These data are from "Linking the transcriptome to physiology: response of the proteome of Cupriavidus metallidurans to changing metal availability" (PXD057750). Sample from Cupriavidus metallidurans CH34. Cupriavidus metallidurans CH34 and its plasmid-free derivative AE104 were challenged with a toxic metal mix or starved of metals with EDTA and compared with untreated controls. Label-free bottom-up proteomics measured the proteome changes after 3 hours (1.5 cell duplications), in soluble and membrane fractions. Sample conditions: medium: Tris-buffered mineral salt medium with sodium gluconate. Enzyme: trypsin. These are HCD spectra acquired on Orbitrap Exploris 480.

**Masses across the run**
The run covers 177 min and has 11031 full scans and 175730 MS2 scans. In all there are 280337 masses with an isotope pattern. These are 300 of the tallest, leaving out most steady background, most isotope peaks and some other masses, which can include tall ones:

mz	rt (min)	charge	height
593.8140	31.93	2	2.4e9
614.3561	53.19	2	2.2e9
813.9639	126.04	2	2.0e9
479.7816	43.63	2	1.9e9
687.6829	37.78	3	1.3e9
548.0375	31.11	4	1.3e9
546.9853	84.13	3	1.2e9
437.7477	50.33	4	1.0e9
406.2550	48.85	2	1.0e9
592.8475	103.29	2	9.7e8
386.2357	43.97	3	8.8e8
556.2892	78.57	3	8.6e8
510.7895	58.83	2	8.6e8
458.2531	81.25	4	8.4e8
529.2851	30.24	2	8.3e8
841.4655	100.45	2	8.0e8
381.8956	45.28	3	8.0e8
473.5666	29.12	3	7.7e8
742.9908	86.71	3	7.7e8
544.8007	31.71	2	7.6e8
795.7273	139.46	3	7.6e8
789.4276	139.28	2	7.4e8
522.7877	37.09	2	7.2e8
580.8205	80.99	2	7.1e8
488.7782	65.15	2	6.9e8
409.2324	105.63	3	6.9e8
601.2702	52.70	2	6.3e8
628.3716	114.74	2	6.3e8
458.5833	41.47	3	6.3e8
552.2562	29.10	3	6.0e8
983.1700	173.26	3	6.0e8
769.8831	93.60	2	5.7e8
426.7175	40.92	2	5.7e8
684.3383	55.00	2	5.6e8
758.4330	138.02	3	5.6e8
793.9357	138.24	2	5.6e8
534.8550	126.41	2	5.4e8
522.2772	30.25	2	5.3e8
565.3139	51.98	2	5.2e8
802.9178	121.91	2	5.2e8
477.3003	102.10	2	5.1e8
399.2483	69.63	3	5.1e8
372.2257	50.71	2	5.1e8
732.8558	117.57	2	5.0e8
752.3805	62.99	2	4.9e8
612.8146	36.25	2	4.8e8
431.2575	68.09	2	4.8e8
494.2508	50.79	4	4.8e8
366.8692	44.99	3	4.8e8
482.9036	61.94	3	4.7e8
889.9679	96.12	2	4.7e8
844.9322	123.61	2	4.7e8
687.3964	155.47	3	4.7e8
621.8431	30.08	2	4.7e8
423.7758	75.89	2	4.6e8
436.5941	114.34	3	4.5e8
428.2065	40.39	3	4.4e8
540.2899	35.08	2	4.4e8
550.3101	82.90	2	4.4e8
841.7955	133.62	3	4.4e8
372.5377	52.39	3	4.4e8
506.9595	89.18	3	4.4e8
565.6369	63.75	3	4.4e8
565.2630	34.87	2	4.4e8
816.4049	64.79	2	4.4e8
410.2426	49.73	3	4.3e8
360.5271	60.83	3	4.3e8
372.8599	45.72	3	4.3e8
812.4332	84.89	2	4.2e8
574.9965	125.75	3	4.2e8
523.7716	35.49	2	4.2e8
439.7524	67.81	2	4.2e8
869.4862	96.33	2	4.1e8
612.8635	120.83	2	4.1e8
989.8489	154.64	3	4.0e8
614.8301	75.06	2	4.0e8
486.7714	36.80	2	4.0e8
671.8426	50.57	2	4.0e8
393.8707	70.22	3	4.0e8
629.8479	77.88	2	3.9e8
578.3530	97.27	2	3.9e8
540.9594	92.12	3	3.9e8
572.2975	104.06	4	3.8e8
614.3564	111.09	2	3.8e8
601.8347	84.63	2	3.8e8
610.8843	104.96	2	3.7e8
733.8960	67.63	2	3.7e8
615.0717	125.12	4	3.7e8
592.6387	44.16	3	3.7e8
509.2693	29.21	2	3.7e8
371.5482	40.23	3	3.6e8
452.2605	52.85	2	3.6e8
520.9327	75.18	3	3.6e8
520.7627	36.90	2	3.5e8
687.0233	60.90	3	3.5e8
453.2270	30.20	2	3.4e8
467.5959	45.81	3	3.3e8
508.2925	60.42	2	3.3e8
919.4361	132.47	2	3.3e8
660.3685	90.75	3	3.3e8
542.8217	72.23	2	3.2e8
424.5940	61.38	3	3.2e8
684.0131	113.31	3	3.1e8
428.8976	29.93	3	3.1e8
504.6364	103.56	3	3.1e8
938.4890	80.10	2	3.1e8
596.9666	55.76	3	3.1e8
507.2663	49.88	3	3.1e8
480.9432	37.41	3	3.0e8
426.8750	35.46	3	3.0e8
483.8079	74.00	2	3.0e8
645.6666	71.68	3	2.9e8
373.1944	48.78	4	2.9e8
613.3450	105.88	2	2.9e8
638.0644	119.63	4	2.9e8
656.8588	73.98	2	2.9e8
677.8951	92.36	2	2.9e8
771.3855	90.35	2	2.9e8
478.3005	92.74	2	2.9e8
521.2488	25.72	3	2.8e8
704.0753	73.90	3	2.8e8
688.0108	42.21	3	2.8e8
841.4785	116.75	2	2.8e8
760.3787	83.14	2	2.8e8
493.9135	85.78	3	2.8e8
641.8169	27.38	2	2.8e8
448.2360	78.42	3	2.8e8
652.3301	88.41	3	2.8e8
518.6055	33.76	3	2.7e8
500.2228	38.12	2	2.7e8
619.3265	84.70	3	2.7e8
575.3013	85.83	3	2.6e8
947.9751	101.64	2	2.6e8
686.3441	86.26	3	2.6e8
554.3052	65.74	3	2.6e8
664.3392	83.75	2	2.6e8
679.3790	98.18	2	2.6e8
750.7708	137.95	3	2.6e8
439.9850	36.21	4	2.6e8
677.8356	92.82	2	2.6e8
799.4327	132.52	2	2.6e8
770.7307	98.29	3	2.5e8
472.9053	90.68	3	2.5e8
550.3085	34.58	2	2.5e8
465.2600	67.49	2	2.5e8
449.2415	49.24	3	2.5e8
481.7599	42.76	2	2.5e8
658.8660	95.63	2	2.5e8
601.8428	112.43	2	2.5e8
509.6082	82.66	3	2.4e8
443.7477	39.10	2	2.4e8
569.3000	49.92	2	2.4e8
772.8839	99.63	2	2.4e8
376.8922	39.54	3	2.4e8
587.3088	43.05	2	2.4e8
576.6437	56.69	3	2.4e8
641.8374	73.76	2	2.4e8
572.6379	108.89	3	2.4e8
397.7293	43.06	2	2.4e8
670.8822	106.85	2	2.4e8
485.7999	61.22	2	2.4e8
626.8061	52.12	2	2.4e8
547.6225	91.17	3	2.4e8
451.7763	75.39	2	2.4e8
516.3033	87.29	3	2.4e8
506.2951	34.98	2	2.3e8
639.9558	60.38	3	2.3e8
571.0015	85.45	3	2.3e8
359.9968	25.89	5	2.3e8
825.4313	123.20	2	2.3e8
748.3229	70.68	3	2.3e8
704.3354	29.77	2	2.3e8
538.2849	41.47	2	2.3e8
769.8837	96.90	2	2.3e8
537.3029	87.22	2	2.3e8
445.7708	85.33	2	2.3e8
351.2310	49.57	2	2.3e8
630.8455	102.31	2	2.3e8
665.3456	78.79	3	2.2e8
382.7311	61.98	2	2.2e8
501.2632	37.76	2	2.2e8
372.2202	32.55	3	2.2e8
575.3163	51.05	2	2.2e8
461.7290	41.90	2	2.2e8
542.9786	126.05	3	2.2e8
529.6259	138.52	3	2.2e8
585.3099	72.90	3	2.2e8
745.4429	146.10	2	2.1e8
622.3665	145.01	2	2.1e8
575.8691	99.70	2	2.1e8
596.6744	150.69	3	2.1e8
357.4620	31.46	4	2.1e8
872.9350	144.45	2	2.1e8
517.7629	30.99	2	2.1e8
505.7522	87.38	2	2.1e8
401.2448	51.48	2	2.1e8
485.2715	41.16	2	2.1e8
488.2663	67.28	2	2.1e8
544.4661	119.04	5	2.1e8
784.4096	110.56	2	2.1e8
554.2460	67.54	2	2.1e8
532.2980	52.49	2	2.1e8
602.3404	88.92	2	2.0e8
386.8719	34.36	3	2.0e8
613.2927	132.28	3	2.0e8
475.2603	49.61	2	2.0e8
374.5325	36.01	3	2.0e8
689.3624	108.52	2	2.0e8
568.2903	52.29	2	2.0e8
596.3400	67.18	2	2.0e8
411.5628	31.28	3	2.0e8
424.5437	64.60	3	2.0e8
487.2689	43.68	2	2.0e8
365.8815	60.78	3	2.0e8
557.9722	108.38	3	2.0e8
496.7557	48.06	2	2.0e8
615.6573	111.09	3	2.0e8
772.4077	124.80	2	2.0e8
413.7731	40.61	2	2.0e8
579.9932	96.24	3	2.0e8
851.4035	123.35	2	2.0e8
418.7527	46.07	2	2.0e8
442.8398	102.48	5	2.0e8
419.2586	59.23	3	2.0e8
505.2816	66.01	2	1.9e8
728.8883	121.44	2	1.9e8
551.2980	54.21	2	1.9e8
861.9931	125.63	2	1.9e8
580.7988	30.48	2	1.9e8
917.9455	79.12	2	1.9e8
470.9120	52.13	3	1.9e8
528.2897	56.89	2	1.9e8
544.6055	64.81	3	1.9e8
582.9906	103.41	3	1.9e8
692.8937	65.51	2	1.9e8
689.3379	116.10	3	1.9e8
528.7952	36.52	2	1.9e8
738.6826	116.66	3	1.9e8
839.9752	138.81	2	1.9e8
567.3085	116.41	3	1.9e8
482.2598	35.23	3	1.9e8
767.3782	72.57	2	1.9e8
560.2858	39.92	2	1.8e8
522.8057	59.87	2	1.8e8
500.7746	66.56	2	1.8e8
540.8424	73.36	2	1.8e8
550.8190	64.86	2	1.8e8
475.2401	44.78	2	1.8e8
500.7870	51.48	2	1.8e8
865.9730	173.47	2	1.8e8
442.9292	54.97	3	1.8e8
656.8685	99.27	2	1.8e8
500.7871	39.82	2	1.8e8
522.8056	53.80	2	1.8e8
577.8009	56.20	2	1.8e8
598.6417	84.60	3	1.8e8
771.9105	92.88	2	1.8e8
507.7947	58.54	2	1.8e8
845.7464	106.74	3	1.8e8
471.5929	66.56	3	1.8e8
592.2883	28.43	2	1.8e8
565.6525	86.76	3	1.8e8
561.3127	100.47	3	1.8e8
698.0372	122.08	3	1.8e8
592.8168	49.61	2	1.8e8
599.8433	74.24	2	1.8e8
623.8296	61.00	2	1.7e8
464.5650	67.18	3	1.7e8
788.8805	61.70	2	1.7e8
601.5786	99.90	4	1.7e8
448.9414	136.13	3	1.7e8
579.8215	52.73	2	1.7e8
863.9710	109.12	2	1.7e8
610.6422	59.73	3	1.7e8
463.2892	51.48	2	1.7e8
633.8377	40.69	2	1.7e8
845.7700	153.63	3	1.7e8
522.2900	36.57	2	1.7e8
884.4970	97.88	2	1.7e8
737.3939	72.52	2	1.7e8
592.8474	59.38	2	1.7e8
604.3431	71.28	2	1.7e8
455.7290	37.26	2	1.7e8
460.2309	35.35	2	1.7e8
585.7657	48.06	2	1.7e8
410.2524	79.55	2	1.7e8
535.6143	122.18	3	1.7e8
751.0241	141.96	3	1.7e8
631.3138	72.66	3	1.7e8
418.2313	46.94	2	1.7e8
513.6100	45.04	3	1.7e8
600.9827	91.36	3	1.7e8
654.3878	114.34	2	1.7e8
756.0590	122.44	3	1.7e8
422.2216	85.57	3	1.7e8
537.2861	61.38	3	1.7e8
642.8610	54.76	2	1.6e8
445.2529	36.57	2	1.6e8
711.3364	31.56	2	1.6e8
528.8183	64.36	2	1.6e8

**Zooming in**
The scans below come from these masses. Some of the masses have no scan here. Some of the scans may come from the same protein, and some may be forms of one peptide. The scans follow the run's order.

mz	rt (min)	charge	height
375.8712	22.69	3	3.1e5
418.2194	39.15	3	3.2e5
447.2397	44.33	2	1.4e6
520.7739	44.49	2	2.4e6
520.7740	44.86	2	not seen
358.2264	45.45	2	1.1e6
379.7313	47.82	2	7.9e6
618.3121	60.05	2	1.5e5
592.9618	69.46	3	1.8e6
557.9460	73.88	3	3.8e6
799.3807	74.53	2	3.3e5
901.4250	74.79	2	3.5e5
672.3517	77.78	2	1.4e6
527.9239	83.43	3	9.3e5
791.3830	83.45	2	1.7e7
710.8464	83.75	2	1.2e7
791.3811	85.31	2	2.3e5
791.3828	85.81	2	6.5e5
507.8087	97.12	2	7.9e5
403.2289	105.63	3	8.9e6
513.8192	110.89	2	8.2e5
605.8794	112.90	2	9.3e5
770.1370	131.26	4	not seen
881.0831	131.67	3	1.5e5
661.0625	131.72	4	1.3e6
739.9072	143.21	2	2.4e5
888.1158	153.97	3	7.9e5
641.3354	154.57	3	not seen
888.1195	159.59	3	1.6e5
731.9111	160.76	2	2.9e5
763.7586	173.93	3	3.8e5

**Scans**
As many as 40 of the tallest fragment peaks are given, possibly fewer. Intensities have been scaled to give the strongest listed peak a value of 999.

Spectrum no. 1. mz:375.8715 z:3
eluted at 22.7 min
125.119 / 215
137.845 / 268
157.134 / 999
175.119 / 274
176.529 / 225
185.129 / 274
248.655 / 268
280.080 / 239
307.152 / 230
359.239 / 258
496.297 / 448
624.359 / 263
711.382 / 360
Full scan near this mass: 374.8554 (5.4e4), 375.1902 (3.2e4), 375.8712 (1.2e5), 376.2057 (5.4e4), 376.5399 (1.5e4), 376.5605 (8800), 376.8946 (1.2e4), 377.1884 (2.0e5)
Candidate: ALETSQHIAR
ID confidence: 0.99
Protein: Formate-dependent phosphoribosylglycinamide formyltransferase (purT, Q1LMC7)
Fragment matches: 175.119 is y1, 359.239 is y3, 496.297 is y4, 248.655 is y4^2, 624.359 is y5, 711.382 is y6, 185.129 is b2, 157.134 is a2

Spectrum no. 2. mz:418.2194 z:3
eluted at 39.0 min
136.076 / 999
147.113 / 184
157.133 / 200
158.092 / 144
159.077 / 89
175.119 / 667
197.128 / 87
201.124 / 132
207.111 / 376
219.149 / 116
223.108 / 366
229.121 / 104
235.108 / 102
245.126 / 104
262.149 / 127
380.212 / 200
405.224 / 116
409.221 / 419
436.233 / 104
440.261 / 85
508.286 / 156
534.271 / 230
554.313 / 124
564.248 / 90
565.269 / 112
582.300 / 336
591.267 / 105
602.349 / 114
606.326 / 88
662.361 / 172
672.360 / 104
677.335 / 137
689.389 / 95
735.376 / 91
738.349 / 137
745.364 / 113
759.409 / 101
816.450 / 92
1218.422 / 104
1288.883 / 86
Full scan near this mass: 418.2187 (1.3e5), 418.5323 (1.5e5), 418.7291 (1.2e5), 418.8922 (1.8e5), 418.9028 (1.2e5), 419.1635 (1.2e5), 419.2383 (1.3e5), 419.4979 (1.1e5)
Candidate: QRPAEYVFSR
ID confidence: 0.99
Protein: Hopanoid biosynthesis associated radical SAM protein (hpnH, Q1LFP1)
Fragment matches: 175.119 is y1, 262.149 is y2, 409.221 is y3, 508.286 is y4, 582.300 is b5, 745.364 is b6, 158.092 is y1-NH3, 245.126 is y2-NH3, 436.233 is b4-NH3, 565.269 is b5-NH3, 207.111 is internal-FS-CO, 235.108 is internal-FS, 136.076 is imm(Y)

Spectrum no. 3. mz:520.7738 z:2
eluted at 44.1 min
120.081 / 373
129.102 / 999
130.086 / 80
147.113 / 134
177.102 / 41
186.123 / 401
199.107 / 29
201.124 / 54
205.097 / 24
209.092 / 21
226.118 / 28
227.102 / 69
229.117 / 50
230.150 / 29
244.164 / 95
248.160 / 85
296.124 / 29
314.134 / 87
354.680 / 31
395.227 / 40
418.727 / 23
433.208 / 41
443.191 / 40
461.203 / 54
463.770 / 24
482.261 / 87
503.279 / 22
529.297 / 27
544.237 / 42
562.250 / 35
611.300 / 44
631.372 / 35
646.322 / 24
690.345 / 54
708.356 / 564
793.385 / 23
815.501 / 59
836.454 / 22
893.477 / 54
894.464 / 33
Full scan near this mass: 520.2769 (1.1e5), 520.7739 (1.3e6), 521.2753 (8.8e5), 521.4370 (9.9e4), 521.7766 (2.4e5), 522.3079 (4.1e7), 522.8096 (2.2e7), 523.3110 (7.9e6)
Candidate: FGKPESFTK
ID confidence: 0.99
Protein: Formate-dependent phosphoribosylglycinamide formyltransferase (purT, Q1LMC7)
Fragment matches: 147.113 is y1, 248.160 is y2, 395.227 is y3, 482.261 is y4, 611.300 is y5, 708.356 is y6, 354.680 is y6^2, 836.454 is y7, 418.727 is y7^2, 893.477 is y8, 205.097 is b2, 646.322 is b6, 793.385 is b7, 129.102 is y1-H2O, 130.086 is y1-NH3, 230.150 is y2-H2O, 690.345 is y6-H2O, 177.102 is a2, 186.123 is internal-GK, 199.107 is internal-PE-CO, 209.092 is internal-PE-H2O, 227.102 is internal-PE, 296.124 is internal-PES-H2O, 314.134 is internal-PES, 461.203 is internal-PESF, 562.250 is internal-PESFT, 120.081 is imm(F)

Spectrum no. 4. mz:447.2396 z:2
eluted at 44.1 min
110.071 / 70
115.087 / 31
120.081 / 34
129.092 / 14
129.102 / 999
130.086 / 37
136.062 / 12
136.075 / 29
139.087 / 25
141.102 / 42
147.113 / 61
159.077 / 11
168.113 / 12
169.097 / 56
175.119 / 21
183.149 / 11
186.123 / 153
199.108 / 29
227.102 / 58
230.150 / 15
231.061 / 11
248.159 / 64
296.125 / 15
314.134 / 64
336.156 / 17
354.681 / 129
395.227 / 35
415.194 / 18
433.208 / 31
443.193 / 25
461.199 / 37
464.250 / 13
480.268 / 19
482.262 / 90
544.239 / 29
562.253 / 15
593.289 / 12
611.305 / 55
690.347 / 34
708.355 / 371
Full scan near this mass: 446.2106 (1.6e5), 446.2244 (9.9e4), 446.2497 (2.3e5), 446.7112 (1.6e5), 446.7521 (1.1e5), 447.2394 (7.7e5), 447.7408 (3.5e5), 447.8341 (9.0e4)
Relative to scan 3, the neutral mass is about 147.07 Da lighter. The peaks in common include scan 3's y1, y2, y3, y4, y5, y6 and y6^2.
Candidate: GKPESFTK
ID confidence: 0.99
Protein: Formate-dependent phosphoribosylglycinamide formyltransferase (purT, Q1LMC7)
Fragment matches: 147.113 is y1, 248.159 is y2, 395.227 is y3, 482.262 is y4, 611.305 is y5, 708.355 is y6, 354.681 is y6^2, 186.123 is b2, 129.102 is y1-H2O, 130.086 is y1-NH3, 230.150 is y2-H2O, 464.250 is y4-H2O, 593.289 is y5-H2O, 690.347 is y6-H2O, 168.113 is b2-H2O, 169.097 is b2-NH3, 199.108 is internal-PE-CO, 227.102 is internal-PE, 296.125 is internal-PES-H2O, 314.134 is internal-PES, 336.156 is internal-SFT, 461.199 is internal-PESF, 562.253 is internal-PESFT, 120.081 is imm(F)

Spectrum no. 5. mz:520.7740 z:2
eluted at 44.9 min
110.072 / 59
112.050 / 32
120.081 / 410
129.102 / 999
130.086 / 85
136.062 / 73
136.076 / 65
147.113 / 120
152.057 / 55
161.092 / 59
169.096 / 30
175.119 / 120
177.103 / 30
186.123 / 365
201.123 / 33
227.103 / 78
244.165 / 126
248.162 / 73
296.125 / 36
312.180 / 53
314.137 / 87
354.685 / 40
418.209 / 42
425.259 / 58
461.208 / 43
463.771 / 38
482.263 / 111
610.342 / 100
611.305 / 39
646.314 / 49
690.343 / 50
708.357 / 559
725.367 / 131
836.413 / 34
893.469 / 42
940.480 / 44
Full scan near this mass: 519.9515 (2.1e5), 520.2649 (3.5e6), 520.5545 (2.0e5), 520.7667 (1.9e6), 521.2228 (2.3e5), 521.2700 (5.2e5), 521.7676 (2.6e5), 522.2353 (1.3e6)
The same precursor as scan 3. Recurring here: that scan's b6, y1, y2, y4, y5, y6, y6^2 and y8.
Candidate: FGKPESFTK
ID confidence: 0.99
Protein: Formate-dependent phosphoribosylglycinamide formyltransferase (purT, Q1LMC7)
Fragment matches: 147.113 is y1, 248.162 is y2, 482.263 is y4, 611.305 is y5, 708.357 is y6, 354.685 is y6^2, 893.469 is y8, 646.314 is b6, 129.102 is y1-H2O, 130.086 is y1-NH3, 690.343 is y6-H2O, 177.103 is a2, 296.125 is internal-PES-H2O, 314.137 is internal-PES, 120.081 is imm(F)

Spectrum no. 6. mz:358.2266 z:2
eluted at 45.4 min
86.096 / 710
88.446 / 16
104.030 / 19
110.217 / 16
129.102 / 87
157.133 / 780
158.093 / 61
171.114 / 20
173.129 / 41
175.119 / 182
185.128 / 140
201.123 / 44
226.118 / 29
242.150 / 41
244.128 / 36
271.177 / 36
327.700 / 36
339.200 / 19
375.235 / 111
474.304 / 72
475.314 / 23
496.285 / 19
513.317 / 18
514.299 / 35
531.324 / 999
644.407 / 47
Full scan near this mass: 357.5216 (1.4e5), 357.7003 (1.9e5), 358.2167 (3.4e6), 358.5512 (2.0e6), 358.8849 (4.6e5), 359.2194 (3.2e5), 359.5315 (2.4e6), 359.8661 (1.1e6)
Candidate: ALGVSLR
ID confidence: 0.99
Protein: Hopanoid biosynthesis associated radical SAM protein (hpnH, Q1LFP1)
Fragment matches: 175.119 is y1, 375.235 is y3, 474.304 is y4, 531.324 is y5, 644.407 is y6, 185.128 is b2, 242.150 is b3, 158.093 is y1-NH3, 271.177 is y2-NH3, 513.317 is y5-H2O, 514.299 is y5-NH3, 157.133 is a2, 171.114 is internal-LG, 173.129 is internal-SL-CO, 201.123 is internal-SL, 226.118 is internal-GVS-H2O, 244.128 is internal-GVS, 86.096 is imm(L/I)

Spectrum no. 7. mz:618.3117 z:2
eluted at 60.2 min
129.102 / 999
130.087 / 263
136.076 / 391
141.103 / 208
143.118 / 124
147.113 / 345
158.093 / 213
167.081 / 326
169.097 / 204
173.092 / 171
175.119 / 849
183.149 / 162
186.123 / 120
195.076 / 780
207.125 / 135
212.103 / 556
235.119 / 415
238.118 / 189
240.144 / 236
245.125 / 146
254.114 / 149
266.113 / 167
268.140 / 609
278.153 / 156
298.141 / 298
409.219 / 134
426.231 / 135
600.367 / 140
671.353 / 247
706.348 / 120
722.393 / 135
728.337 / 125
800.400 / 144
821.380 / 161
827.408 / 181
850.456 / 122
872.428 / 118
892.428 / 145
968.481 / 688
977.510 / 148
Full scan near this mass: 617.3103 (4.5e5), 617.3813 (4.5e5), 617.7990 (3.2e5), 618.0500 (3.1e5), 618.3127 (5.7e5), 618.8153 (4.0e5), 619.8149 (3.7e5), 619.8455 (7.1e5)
Compared with scan 2, this peptide measures about 17.03 Da lighter. The peaks in common include scan 2's y1 and y3. Moved by the same mass: that scan's b6 to 728.337.
Candidate: (pyro)-QRPAEYVFSR
ID confidence: 0.99
Protein: Hopanoid biosynthesis associated radical SAM protein (hpnH, Q1LFP1)
Fragment matches: 175.119 is y1, 409.219 is y3, 671.353 is y5, 800.400 is y6, 968.481 is y8, 268.140 is b2, 728.337 is b6, 827.408 is b7, 158.093 is y1-NH3, 245.125 is y2-NH3, 240.144 is a2, 298.141 is internal-PAE, 136.076 is imm(Y)

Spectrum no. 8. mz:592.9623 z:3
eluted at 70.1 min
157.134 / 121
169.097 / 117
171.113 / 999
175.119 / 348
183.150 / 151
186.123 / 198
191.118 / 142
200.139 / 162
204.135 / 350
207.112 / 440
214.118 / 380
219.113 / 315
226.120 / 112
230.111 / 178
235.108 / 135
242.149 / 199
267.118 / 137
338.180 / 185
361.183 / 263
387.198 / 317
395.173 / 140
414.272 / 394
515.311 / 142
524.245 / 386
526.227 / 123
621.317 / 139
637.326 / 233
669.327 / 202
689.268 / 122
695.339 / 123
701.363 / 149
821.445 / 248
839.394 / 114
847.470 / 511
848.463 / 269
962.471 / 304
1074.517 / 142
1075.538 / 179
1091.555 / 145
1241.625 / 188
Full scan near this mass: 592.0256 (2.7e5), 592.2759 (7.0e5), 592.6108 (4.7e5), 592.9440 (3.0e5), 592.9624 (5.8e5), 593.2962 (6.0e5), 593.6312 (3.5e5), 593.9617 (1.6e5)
Candidate: VNINC(cam)TLFNDAKPDR
ID confidence: 0.99
Protein: Hopanoid biosynthesis associated radical SAM protein (hpnH, Q1LFP1)
Fragment matches: 175.119 is y1, 387.198 is y3, 701.363 is y6, 1075.538 is y9, 839.394 is y14^2, 214.118 is b2, 962.471 is b8, 186.123 is a2

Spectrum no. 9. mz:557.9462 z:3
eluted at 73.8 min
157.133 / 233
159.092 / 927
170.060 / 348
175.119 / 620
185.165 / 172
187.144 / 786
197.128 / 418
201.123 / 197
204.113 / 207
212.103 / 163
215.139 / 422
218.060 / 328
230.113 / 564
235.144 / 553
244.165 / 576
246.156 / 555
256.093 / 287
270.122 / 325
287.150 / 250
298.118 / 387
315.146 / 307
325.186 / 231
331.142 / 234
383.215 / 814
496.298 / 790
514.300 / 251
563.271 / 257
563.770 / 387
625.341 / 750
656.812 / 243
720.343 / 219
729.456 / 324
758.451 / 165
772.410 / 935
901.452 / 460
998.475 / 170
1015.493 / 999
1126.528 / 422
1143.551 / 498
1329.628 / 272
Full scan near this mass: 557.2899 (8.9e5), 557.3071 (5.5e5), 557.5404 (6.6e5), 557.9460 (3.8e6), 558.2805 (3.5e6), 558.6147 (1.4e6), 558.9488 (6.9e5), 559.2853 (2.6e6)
Candidate: ITQWQNEFELHAR
ID confidence: 0.99
Protein: Formate-dependent phosphoribosylglycinamide formyltransferase (purT, Q1LMC7)
Fragment matches: 175.119 is y1, 246.156 is y2, 383.215 is y3, 496.298 is y4, 625.341 is y5, 772.410 is y6, 901.452 is y7, 1015.493 is y8, 1143.551 is y9, 1329.628 is y10, 215.139 is b2, 998.475 is y8-NH3, 1126.528 is y9-NH3, 563.271 is y9-H2O^2, 563.770 is y9-NH3^2, 656.812 is y10-NH3^2, 720.343 is y11-H2O^2, 197.128 is b2-H2O, 325.186 is b3-H2O, 187.144 is a2, 212.103 is internal-TQ-H2O, 230.113 is internal-TQ, 287.150 is internal-QW-CO, 315.146 is internal-QW, 159.092 is imm(W)

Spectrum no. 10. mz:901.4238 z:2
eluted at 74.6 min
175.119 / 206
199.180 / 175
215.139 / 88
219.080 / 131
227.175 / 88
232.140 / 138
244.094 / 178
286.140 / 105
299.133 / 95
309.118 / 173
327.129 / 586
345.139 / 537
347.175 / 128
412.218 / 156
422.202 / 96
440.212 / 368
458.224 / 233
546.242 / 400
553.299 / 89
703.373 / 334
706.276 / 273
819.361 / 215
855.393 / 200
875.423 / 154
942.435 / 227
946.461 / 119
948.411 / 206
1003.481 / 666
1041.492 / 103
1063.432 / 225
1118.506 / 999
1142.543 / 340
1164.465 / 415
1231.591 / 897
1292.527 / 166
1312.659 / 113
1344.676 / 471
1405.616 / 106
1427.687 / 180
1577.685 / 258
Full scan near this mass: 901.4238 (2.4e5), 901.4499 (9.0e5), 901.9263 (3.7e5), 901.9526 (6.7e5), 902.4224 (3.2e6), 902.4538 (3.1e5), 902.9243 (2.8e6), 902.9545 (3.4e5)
Candidate: AM(ox)GVDGITVSPGYAYER
ID confidence: 0.90
Protein: Hopanoid biosynthesis associated radical SAM protein (hpnH, Q1LFP1)
Fragment matches: 175.119 is y1, 855.393 is y7, 942.435 is y8, 1041.492 is y9, 1142.543 is y10, 1312.659 is y12, 1427.687 is y13, 219.080 is b2
Likely co-fragmented peptide: ENTIIIDGAGDASAIEGR (2+, m/z 901.45): 232.140 is y2, 244.094 is b2, 345.139 is b3, 458.224 is b4, 703.373 is y7, 875.423 is y9, 946.461 is y10, 1003.481 is y11, 1118.506 is y12, 1231.591 is y13, 1344.676 is y14

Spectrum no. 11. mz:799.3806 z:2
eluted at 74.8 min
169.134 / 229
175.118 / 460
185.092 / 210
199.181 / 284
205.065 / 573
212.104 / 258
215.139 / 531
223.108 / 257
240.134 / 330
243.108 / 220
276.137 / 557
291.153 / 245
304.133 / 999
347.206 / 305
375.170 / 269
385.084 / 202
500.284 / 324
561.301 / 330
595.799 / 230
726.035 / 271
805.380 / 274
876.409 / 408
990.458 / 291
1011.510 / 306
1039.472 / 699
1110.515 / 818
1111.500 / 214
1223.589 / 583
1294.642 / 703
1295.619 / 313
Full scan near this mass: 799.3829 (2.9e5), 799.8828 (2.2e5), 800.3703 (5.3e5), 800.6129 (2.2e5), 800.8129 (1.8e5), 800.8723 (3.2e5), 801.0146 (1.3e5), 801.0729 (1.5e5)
Candidate: M(ox)GVALAYAEDVDTAR
ID confidence: 0.99
Protein: Formate-dependent phosphoribosylglycinamide formyltransferase (purT, Q1LMC7)
Fragment matches: 175.118 is y1, 347.206 is y3, 561.301 is y5, 805.380 is y7, 876.409 is y8, 1039.472 is y9, 1110.515 is y10, 1223.589 is y11, 1294.642 is y12, 205.065 is b2, 304.133 is b3, 375.170 is b4, 240.134 is b3-CH4SO, 276.137 is a3

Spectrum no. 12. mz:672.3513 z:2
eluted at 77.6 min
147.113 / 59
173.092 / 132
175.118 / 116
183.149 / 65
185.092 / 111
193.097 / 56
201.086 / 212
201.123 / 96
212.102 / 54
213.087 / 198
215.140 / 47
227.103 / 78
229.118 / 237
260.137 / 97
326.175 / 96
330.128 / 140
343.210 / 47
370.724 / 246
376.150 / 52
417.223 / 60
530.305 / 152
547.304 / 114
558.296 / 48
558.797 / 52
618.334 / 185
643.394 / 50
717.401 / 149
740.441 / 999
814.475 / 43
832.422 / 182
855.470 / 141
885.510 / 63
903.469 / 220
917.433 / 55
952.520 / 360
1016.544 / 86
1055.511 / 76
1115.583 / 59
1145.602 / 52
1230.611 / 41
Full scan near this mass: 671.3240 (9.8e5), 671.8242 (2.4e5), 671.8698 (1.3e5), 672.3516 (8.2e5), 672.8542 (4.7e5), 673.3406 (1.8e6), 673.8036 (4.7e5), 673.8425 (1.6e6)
Candidate: IDYPDPILNQR
ID confidence: 0.99
Protein: Hopanoid biosynthesis associated radical SAM protein (hpnH, Q1LFP1)
Fragment matches: 175.118 is y1, 417.223 is y3, 530.305 is y4, 643.394 is y5, 740.441 is y6, 370.724 is y6^2, 855.470 is y7, 952.520 is y8, 1115.583 is y9, 558.296 is y9^2, 1230.611 is y10, 229.118 is b2, 201.123 is a2, 185.092 is internal-PD-CO, 213.087 is internal-PD, 376.150 is internal-DYP, 558.797 is y9^2 iso1
Likely co-fragmented peptide: AEELADVAGFPAR (2+, m/z 673.34): 201.086 is b2, 330.128 is b3, 343.210 is y3, 618.334 is y6, 717.401 is y7, 903.469 is y9, 1145.602 is y11

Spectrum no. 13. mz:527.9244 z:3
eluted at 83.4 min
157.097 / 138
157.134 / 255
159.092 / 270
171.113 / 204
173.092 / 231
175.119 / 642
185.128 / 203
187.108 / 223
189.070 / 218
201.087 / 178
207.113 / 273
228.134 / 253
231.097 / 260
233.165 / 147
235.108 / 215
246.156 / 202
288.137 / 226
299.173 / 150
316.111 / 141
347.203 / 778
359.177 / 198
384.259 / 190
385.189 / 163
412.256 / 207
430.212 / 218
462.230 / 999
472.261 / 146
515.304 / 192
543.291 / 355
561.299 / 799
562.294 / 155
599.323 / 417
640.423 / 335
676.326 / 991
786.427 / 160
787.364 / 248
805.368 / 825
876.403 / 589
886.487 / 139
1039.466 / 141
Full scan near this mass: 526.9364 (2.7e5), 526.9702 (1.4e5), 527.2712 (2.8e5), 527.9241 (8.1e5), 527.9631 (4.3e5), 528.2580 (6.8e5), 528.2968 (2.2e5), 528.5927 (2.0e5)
Compared with scan 11, this peptide measures about 16.00 Da lighter. Recurring here: scan 11's y1, y3, y5, y7, y8 and y9. Moved by the same mass: that scan's b2 to 189.070, b3 to 288.137, b4 to 359.177.
Candidate: MGVALAYAEDVDTAR
ID confidence: 0.99
Protein: Formate-dependent phosphoribosylglycinamide formyltransferase (purT, Q1LMC7)
Fragment matches: 175.119 is y1, 246.156 is y2, 347.203 is y3, 462.230 is y4, 561.299 is y5, 676.326 is y6, 805.368 is y7, 876.403 is y8, 1039.466 is y9, 189.070 is b2, 288.137 is b3, 359.177 is b4, 472.261 is b5, 543.291 is b6, 787.364 is y7-H2O, 515.304 is a6, 157.097 is internal-GV, 157.134 is internal-AL-CO, 171.113 is internal-VA, 173.092 is internal-TA, 185.128 is internal-AL, 201.087 is internal-AE, 207.113 is internal-AY-CO, 228.134 is internal-GVA, 235.108 is internal-AY, 316.111 is internal-AED

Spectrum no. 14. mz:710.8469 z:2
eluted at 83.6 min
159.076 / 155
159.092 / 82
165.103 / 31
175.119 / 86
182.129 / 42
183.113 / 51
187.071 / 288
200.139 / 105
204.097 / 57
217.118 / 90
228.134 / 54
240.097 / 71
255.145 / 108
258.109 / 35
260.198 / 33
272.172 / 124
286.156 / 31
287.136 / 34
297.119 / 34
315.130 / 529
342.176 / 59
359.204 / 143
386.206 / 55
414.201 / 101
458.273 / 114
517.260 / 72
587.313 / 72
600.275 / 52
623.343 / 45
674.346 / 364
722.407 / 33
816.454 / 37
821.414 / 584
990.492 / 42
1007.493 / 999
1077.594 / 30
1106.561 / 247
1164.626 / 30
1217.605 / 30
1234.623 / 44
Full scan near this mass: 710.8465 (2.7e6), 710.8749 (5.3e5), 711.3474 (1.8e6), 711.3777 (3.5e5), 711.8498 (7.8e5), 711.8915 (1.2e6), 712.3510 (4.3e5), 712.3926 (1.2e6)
Candidate: GEQVWFSEVSPR
ID confidence: 0.99
Protein: Formate-dependent phosphoribosylglycinamide formyltransferase (purT, Q1LMC7)
Fragment matches: 175.119 is y1, 272.172 is y2, 359.204 is y3, 458.273 is y4, 587.313 is y5, 674.346 is y6, 821.414 is y7, 1007.493 is y8, 1106.561 is y9, 1234.623 is y10, 187.071 is b2, 315.130 is b3, 414.201 is b4, 600.275 is b5, 255.145 is y2-NH3, 342.176 is y3-NH3, 1217.605 is y10-NH3, 297.119 is b3-H2O, 159.076 is a2, 287.136 is a3, 200.139 is internal-QV-CO, 228.134 is internal-QV, 240.097 is internal-EQ-H2O, 258.109 is internal-EQ, 286.156 is internal-VW, 159.092 is imm(W)

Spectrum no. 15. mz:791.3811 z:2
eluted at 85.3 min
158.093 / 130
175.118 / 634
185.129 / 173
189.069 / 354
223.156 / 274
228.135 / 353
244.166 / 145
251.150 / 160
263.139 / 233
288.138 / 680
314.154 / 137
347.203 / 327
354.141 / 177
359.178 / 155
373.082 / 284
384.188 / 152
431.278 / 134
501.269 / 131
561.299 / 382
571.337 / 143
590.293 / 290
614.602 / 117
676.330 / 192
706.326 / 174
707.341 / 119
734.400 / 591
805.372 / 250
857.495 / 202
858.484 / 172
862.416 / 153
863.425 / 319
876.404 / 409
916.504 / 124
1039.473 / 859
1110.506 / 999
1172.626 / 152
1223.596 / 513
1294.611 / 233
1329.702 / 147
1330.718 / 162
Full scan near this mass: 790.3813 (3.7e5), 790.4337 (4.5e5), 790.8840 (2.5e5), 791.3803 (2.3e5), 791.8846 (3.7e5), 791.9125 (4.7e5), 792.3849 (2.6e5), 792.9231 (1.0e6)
The same neutral mass as scan 13, in a different charge state, but 2 min later. The peaks in common include scan 13's b4, y1, y3, y5, y6, y7, y8 and y9.
Candidate: MGVALAYAEDVDTAR
ID confidence: 0.99
Protein: Formate-dependent phosphoribosylglycinamide formyltransferase (purT, Q1LMC7)
Fragment matches: 175.118 is y1, 347.203 is y3, 561.299 is y5, 676.330 is y6, 805.372 is y7, 876.404 is y8, 1039.473 is y9, 1110.506 is y10, 1223.596 is y11, 1294.611 is y12, 189.069 is b2, 288.138 is b3, 359.178 is b4, 158.093 is y1-NH3, 185.129 is internal-AL, 228.135 is internal-GVA

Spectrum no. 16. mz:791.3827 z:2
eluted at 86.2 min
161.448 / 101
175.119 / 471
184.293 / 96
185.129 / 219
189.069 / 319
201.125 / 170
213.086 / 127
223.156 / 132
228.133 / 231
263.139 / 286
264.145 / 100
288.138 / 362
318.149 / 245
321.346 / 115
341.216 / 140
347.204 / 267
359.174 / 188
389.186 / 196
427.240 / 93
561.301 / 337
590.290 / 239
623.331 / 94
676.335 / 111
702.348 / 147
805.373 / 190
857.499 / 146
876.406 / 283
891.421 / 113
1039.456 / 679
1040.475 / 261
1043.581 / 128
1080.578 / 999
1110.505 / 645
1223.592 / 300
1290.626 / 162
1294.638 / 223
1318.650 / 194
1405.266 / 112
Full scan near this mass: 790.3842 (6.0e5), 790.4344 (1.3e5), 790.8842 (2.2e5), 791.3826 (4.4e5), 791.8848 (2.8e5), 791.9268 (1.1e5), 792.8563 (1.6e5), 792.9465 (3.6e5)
Same neutral mass as scan 13, at another charge, but 3 min later. Recurring here: scan 13's b2, b3, b4, y1, y3, y5, y7 and y8.
Candidate: MGVALAYAEDVDTAR
ID confidence: 0.99
Protein: Formate-dependent phosphoribosylglycinamide formyltransferase (purT, Q1LMC7)
Fragment matches: 175.119 is y1, 347.204 is y3, 561.301 is y5, 805.373 is y7, 876.406 is y8, 1110.505 is y10, 1223.592 is y11, 1294.638 is y12, 189.069 is b2, 288.138 is b3, 359.174 is b4, 185.129 is internal-AL, 228.133 is internal-GVA, 341.216 is internal-GVAL

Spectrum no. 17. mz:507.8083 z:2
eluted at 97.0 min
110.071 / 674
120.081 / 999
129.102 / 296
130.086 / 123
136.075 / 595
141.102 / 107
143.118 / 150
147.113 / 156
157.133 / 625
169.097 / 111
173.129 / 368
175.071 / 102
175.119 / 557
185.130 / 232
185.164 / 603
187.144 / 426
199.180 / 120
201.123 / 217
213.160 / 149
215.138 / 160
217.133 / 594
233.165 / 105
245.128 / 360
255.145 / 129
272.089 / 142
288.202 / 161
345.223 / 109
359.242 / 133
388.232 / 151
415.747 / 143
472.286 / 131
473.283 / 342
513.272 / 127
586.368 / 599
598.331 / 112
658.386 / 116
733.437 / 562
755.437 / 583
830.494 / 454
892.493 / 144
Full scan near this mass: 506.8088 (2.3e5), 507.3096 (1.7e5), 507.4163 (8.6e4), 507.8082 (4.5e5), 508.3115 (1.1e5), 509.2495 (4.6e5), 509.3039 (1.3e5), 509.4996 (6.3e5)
Candidate: AIPFLQVAR
ID confidence: 0.99
Protein: Hopanoid biosynthesis associated radical SAM protein (hpnH, Q1LFP1)
Fragment matches: 175.119 is y1, 345.223 is y3, 473.283 is y4, 586.368 is y5, 733.437 is y6, 830.494 is y7, 415.747 is y7^2, 472.286 is y8^2, 185.130 is b2, 157.133 is a2, 120.081 is imm(F)

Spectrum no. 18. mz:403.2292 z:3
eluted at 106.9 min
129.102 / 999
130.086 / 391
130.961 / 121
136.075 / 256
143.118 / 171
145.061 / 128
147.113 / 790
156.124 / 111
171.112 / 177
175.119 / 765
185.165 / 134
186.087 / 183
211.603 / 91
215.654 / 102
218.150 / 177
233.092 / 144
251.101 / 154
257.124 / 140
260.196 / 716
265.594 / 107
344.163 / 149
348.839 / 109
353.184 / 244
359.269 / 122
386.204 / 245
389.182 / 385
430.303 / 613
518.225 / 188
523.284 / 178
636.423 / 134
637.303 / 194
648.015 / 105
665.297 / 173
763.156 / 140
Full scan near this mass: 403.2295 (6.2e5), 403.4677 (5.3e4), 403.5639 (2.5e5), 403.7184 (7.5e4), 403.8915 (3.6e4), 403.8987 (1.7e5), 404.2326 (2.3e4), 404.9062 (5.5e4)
Candidate: (cam)-YAPEFLAVLK
ID confidence: 0.75
Also possible: other, 0.25
Protein: Hypothetical transposase for transposon Tn4378 (tnpA, Q5NUZ0), if the peptide is right
Fragment matches: 147.113 is y1, 260.196 is y2, 359.269 is y3, 430.303 is y4, 215.654 is y4^2, 389.182 is b3, 518.225 is b4, 665.297 is b5, 129.102 is y1-H2O, 130.086 is y1-NH3, 143.118 is internal-AV-CO, 171.112 is internal-AV, 136.075 is imm(Y)

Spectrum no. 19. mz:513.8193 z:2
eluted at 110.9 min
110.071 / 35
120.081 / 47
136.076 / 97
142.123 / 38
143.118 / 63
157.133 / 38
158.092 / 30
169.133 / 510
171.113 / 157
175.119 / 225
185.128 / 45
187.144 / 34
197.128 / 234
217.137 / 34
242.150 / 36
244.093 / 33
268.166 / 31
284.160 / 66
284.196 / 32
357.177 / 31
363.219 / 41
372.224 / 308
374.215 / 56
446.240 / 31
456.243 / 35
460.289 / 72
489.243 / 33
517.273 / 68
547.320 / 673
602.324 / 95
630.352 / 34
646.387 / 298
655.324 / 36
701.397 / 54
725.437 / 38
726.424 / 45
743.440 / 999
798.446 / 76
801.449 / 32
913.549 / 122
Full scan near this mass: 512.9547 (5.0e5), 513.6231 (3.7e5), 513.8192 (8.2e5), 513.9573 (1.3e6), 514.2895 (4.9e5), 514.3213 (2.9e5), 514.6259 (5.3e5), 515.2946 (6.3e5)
Candidate: LGLPVSTALR
ID confidence: 0.99
Protein: Formate-dependent phosphoribosylglycinamide formyltransferase (purT, Q1LMC7)
Fragment matches: 175.119 is y1, 460.289 is y4, 547.320 is y5, 646.387 is y6, 743.440 is y7, 372.224 is y7^2, 913.549 is y9, 171.113 is b2, 284.196 is b3, 158.092 is y1-NH3, 363.219 is y7-H2O^2, 143.118 is a2, 157.133 is internal-AL-CO, 169.133 is internal-PV-CO, 185.128 is internal-AL, 197.128 is internal-PV, 268.166 is internal-GLP, 284.160 is internal-PVS, 456.243 is internal-PVSTA

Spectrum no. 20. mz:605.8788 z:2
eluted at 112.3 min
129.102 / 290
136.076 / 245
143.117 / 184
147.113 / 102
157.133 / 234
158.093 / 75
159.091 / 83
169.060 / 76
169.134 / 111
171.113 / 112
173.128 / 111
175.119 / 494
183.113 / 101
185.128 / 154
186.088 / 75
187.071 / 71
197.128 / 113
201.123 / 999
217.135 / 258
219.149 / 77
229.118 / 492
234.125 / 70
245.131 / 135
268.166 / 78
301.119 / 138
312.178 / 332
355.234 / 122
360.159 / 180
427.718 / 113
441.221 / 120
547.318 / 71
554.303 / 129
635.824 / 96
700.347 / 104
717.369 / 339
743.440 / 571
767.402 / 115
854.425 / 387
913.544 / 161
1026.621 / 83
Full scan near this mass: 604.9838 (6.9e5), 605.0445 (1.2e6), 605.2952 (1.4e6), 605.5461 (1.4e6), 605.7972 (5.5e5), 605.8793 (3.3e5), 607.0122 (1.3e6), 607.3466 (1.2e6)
Compared with scan 19, this peptide measures about 184.12 Da heavier. Shared peaks include that scan's y1, y5, y7 and y9. Shifted by that mass: that scan's b2 to 355.234 (b4 here).
Candidate: AILGLPVSTALR
ID confidence: 0.99
Protein: Formate-dependent phosphoribosylglycinamide formyltransferase (purT, Q1LMC7)
Fragment matches: 175.119 is y1, 547.318 is y5, 743.440 is y7, 913.544 is y9, 1026.621 is y10, 185.128 is b2, 355.234 is b4, 158.093 is y1-NH3, 157.133 is a2, 268.166 is internal-GLP
Likely co-fragmented peptide: DLMLDANFVEGGTSIHYLEHR (4+, m/z 605.05): 229.118 is b2, 312.178 is y2, 360.159 is b3, 441.221 is y3, 554.303 is y4, 717.369 is y5, 854.425 is y6

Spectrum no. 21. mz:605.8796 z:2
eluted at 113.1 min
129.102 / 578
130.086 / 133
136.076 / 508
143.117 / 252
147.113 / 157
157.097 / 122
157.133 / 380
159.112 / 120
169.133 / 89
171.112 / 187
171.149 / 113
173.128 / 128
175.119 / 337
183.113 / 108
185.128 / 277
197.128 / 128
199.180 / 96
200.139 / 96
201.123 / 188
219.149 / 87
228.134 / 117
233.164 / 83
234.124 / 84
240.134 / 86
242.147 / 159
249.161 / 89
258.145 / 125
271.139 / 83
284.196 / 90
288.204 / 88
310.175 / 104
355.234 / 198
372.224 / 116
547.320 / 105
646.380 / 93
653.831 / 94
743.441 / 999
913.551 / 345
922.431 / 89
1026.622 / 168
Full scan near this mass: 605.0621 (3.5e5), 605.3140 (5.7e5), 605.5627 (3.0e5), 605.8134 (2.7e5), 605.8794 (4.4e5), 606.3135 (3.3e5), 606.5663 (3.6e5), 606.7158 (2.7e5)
Same precursor as scan 20. Shared peaks include scan 20's b2, b4, y1, y5, y7, y9 and y10.
Candidate: AILGLPVSTALR
ID confidence: 0.99
Protein: Formate-dependent phosphoribosylglycinamide formyltransferase (purT, Q1LMC7)
Fragment matches: 175.119 is y1, 288.204 is y2, 547.320 is y5, 646.380 is y6, 743.441 is y7, 372.224 is y7^2, 913.551 is y9, 1026.622 is y10, 185.128 is b2, 355.234 is b4, 157.133 is a2, 143.117 is internal-LG-CO, 169.133 is internal-PV-CO, 171.112 is internal-LG, 197.128 is internal-PV, 284.196 is internal-ILG

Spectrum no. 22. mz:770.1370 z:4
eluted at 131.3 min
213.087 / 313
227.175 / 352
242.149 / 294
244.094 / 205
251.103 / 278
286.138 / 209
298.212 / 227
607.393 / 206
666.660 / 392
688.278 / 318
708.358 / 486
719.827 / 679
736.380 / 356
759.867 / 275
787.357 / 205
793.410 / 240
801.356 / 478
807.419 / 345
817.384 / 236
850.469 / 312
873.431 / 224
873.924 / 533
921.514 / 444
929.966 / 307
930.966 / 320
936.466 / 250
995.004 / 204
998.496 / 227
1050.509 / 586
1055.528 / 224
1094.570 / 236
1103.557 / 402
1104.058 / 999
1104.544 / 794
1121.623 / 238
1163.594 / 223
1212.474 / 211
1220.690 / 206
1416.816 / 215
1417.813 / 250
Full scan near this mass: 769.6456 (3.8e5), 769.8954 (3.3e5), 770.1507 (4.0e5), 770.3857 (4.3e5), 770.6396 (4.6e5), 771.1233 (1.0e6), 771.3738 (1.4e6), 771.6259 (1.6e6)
Candidate: LSVQEC(cam)LEAVDEC(cam)GAPVVSIAGGEPLLHK
ID confidence: 0.60
Also possible: other, 0.40
Protein: Hopanoid biosynthesis associated radical SAM protein (hpnH, Q1LFP1), if the peptide is right
Fragment matches: 607.393 is y5, 850.469 is y8, 921.514 is y9, 1121.623 is y11, 1220.690 is y12, 1416.816 is y14, 1417.813 is y14 iso1

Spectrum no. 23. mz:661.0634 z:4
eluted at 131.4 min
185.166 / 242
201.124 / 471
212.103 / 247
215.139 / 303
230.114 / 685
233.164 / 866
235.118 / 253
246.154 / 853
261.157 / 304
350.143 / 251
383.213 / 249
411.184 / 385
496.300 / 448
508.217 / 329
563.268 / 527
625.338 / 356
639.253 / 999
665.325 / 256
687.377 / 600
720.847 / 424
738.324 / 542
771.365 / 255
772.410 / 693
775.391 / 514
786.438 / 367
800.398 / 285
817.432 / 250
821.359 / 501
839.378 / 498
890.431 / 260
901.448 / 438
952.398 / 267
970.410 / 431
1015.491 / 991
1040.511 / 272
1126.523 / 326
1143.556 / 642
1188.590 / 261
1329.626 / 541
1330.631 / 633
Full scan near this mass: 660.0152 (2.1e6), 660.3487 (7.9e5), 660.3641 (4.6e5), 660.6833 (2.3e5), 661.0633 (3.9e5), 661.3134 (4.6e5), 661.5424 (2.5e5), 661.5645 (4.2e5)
Compared with scan 9, the neutral mass is about 969.41 Da heavier. Shared peaks include scan 9's y3, y4, y5, y6, y7, y8, y9 and y10.
Candidate: PHDTGMVTMITQWQNEFELHAR
ID confidence: 0.99
Protein: Formate-dependent phosphoribosylglycinamide formyltransferase (purT, Q1LMC7)
Fragment matches: 246.154 is y2, 383.213 is y3, 496.300 is y4, 625.338 is y5, 772.410 is y6, 901.448 is y7, 1015.491 is y8, 1143.556 is y9, 1329.626 is y10, 665.325 is y10^2, 235.118 is b2, 350.143 is b3, 508.217 is b5, 639.253 is b6, 738.324 is b7, 839.378 is b8, 970.410 is b9, 1126.523 is y9-NH3, 563.268 is y9-H2O^2, 720.847 is y11-NH3^2, 771.365 is y12-NH3^2, 821.359 is b8-H2O, 411.184 is b8-H2O^2, 952.398 is b9-H2O, 201.124 is internal-VT, 212.103 is internal-TQ-H2O, 215.139 is internal-IT, 230.114 is internal-TQ, 1330.631 is y10 iso1

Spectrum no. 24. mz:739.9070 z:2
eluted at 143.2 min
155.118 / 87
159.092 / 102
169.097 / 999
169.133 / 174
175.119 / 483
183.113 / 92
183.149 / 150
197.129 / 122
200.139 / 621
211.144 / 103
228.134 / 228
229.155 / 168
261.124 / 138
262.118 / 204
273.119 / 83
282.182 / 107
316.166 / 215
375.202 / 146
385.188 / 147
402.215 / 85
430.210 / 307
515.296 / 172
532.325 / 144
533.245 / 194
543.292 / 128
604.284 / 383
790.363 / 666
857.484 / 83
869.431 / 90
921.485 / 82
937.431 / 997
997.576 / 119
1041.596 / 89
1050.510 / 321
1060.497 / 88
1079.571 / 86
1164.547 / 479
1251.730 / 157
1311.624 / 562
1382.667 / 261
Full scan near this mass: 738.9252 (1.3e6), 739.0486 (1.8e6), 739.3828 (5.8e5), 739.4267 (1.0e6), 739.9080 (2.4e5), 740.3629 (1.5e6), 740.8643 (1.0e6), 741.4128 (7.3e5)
Candidate: YPLALM(ox)LEPLFR
ID confidence: 0.90
Protein: Hopanoid biosynthesis associated radical SAM protein (hpnH, Q1LFP1)
Fragment matches: 175.119 is y1, 532.325 is y4, 921.485 is y7, 261.124 is b2, 515.296 is y4-NH3, 857.484 is y7-CH4SO

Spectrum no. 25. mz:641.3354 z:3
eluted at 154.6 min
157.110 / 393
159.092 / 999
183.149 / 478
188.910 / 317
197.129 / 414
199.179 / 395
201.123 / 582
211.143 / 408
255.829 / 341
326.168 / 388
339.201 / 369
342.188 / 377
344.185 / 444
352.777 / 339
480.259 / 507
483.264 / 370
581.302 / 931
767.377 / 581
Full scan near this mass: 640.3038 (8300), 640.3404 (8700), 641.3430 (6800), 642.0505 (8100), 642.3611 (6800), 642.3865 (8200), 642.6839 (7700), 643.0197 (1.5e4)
Candidate: ITELLLEVDEWTGFTR
ID confidence: 0.90
Protein: Hypothetical transposase for transposon Tn4378 (tnpA, Q5NUZ0)
Fragment matches: 480.259 is y4, 581.302 is y5, 767.377 is y6, 344.185 is b3, 157.110 is y1-H2O, 197.129 is b2-H2O, 326.168 is b3-H2O, 159.092 is imm(W)

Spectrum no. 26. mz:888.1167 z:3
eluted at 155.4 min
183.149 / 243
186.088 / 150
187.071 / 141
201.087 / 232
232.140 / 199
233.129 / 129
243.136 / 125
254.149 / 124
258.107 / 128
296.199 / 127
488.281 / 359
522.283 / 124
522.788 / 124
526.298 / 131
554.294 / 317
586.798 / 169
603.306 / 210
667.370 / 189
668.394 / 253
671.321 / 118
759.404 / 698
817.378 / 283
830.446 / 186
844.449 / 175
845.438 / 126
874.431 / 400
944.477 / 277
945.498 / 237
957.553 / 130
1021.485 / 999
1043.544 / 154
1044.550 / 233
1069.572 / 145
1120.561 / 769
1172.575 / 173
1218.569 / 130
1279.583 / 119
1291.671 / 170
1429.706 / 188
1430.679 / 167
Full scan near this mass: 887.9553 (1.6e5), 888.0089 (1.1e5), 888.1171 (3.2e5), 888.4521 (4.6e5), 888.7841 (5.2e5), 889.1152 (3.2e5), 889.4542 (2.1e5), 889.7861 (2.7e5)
Candidate: APGASAVIYGGVEAEGIVFDGVDEALR
ID confidence: 0.98
Protein: Formate-dependent phosphoribosylglycinamide formyltransferase (purT, Q1LMC7)
Fragment matches: 488.281 is y4, 603.306 is y5, 759.404 is y7, 874.431 is y8, 1021.485 is y9, 1120.561 is y10, 554.294 is b7, 667.370 is b8, 830.446 is b9, 944.477 is b11, 1043.544 is b12, 1172.575 is b13, 1429.706 is b16, 526.298 is a7, 187.071 is internal-EG, 201.087 is internal-EA, 258.107 is internal-AEG

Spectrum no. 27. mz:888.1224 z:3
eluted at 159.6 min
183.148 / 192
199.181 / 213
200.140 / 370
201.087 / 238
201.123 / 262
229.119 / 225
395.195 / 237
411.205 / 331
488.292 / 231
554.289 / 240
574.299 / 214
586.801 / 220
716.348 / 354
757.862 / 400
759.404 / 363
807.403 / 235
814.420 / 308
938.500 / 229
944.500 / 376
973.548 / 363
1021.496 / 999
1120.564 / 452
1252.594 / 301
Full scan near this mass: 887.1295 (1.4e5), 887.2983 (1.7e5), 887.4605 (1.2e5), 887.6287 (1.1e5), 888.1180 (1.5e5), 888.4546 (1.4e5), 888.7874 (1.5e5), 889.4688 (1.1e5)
Same precursor as scan 26, but 4 min later. Shared peaks include that scan's b7, y4, y7, y9 and y10.
Candidate: APGASAVIYGGVEAEGIVFDGVDEALR
ID confidence: 0.60
Also possible: other, 0.40
Protein: Formate-dependent phosphoribosylglycinamide formyltransferase (purT, Q1LMC7), if the peptide is right
Fragment matches: 488.292 is y4, 759.404 is y7, 1021.496 is y9, 1120.564 is y10, 554.289 is b7, 944.500 is b11

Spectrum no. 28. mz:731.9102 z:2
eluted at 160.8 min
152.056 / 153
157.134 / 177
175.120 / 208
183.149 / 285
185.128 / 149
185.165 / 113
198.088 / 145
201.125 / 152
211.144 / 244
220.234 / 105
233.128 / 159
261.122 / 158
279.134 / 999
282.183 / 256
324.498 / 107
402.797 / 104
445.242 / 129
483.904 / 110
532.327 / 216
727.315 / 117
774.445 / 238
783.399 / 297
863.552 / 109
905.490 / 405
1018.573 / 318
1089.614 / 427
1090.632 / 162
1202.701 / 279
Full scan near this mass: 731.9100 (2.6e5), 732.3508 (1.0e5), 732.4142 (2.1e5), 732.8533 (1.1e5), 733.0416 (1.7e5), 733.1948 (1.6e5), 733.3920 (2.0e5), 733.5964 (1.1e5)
Relative to scan 24, this peptide measures about 15.99 Da lighter. The peaks in common include scan 24's b2, y1 and y4. Moved by the same mass: that scan's y7 to 905.490.
Candidate: YPLALMLEPLFR
ID confidence: 0.99
Protein: Hopanoid biosynthesis associated radical SAM protein (hpnH, Q1LFP1)
Fragment matches: 175.120 is y1, 532.327 is y4, 774.445 is y6, 905.490 is y7, 1018.573 is y8, 1089.614 is y9, 1202.701 is y10, 261.122 is b2, 445.242 is b4, 233.128 is a2, 157.134 is internal-LA-CO, 183.149 is internal-PL-CO, 185.128 is internal-LA, 211.144 is internal-PL, 282.183 is internal-PLA

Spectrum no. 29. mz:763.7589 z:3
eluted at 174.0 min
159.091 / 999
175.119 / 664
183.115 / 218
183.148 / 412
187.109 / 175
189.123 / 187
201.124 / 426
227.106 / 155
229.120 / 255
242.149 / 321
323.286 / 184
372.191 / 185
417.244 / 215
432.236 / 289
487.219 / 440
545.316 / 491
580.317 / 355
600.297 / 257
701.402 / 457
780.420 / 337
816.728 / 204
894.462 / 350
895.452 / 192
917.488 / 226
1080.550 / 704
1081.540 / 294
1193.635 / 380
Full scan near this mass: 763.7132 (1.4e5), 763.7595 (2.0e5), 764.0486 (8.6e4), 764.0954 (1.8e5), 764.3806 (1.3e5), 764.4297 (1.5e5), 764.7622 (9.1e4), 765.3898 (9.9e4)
Candidate: ASGLNLVTAAVVLWNTVYLER
ID confidence: 0.90
Protein: Hypothetical transposase for transposon Tn4378 (tnpA, Q5NUZ0)
Fragment matches: 175.119 is y1, 417.244 is y3, 580.317 is y4, 780.420 is y6, 894.462 is y7, 1080.550 is y8, 1193.635 is y9, 183.115 is internal-VT-H2O, 201.124 is internal-VT, 242.149 is internal-AAV, 372.191 is internal-SGLN, 159.091 is imm(W)

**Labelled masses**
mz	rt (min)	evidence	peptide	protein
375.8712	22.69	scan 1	ALETSQHIAR	purT
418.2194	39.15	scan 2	QRPAEYVFSR	hpnH
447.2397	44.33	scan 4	GKPESFTK	purT
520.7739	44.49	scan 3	FGKPESFTK	purT
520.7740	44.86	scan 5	FGKPESFTK	purT
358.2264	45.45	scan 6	ALGVSLR	hpnH
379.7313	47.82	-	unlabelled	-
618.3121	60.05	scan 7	(pyro)-QRPAEYVFSR	hpnH
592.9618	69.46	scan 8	VNINC(cam)TLFNDAKPDR	hpnH
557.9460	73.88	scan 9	ITQWQNEFELHAR	purT
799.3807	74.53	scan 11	M(ox)GVALAYAEDVDTAR	purT
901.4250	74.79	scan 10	AM(ox)GVDGITVSPGYAYER	hpnH
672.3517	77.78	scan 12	IDYPDPILNQR	hpnH
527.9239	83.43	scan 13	MGVALAYAEDVDTAR	purT
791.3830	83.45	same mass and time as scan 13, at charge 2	MGVALAYAEDVDTAR	purT
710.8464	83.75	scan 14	GEQVWFSEVSPR	purT
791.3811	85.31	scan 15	MGVALAYAEDVDTAR	purT
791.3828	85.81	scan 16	MGVALAYAEDVDTAR	purT
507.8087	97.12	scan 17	AIPFLQVAR	hpnH
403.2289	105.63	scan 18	(cam)-YAPEFLAVLK (uncertain)	tnpA, if the peptide is right
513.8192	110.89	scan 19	LGLPVSTALR	purT
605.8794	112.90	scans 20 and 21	AILGLPVSTALR	purT
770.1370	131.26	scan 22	LSVQEC(cam)LEAVDEC(cam)GAPVVSIAGGEPLLHK (uncertain)	hpnH, if the peptide is right
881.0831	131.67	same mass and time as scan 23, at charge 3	PHDTGMVTMITQWQNEFELHAR	purT
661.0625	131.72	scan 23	PHDTGMVTMITQWQNEFELHAR	purT
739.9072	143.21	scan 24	YPLALM(ox)LEPLFR	hpnH
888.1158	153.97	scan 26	APGASAVIYGGVEAEGIVFDGVDEALR	purT
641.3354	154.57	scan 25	ITELLLEVDEWTGFTR	tnpA
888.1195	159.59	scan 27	APGASAVIYGGVEAEGIVFDGVDEALR (uncertain)	purT, if the peptide is right
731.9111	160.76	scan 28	YPLALMLEPLFR	hpnH
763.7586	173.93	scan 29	ASGLNLVTAAVVLWNTVYLER	tnpA

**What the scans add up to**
- Scans 1, 3, 4, 5, 9, 11, 13, 14, 15, 16, 19, 20, 21, 23 and 26: 10 peptides of Formate-dependent phosphoribosylglycinamide formyltransferase (purT, Q1LMC7). These scans cover residues 250-259, 279-351, 360-368 and 371-385 of its 400 residues. Scan 27 may belong here too.
- Scans 2, 6, 7, 8, 10, 12, 17, 24 and 28: 7 peptides of Hopanoid biosynthesis associated radical SAM protein (hpnH, Q1LFP1). These scans cover residues 2-10, 26-37, 48-58, 165-179, 189-205, 327-333 and 350-359 of its 388 residues. Scan 22 may belong here too.
- Scans 25 and 29: 2 peptides of Hypothetical transposase for transposon Tn4378 (tnpA, Q5NUZ0). These scans cover residues 578-593 and 913-933 of its 989 residues. Scan 18 may belong here too.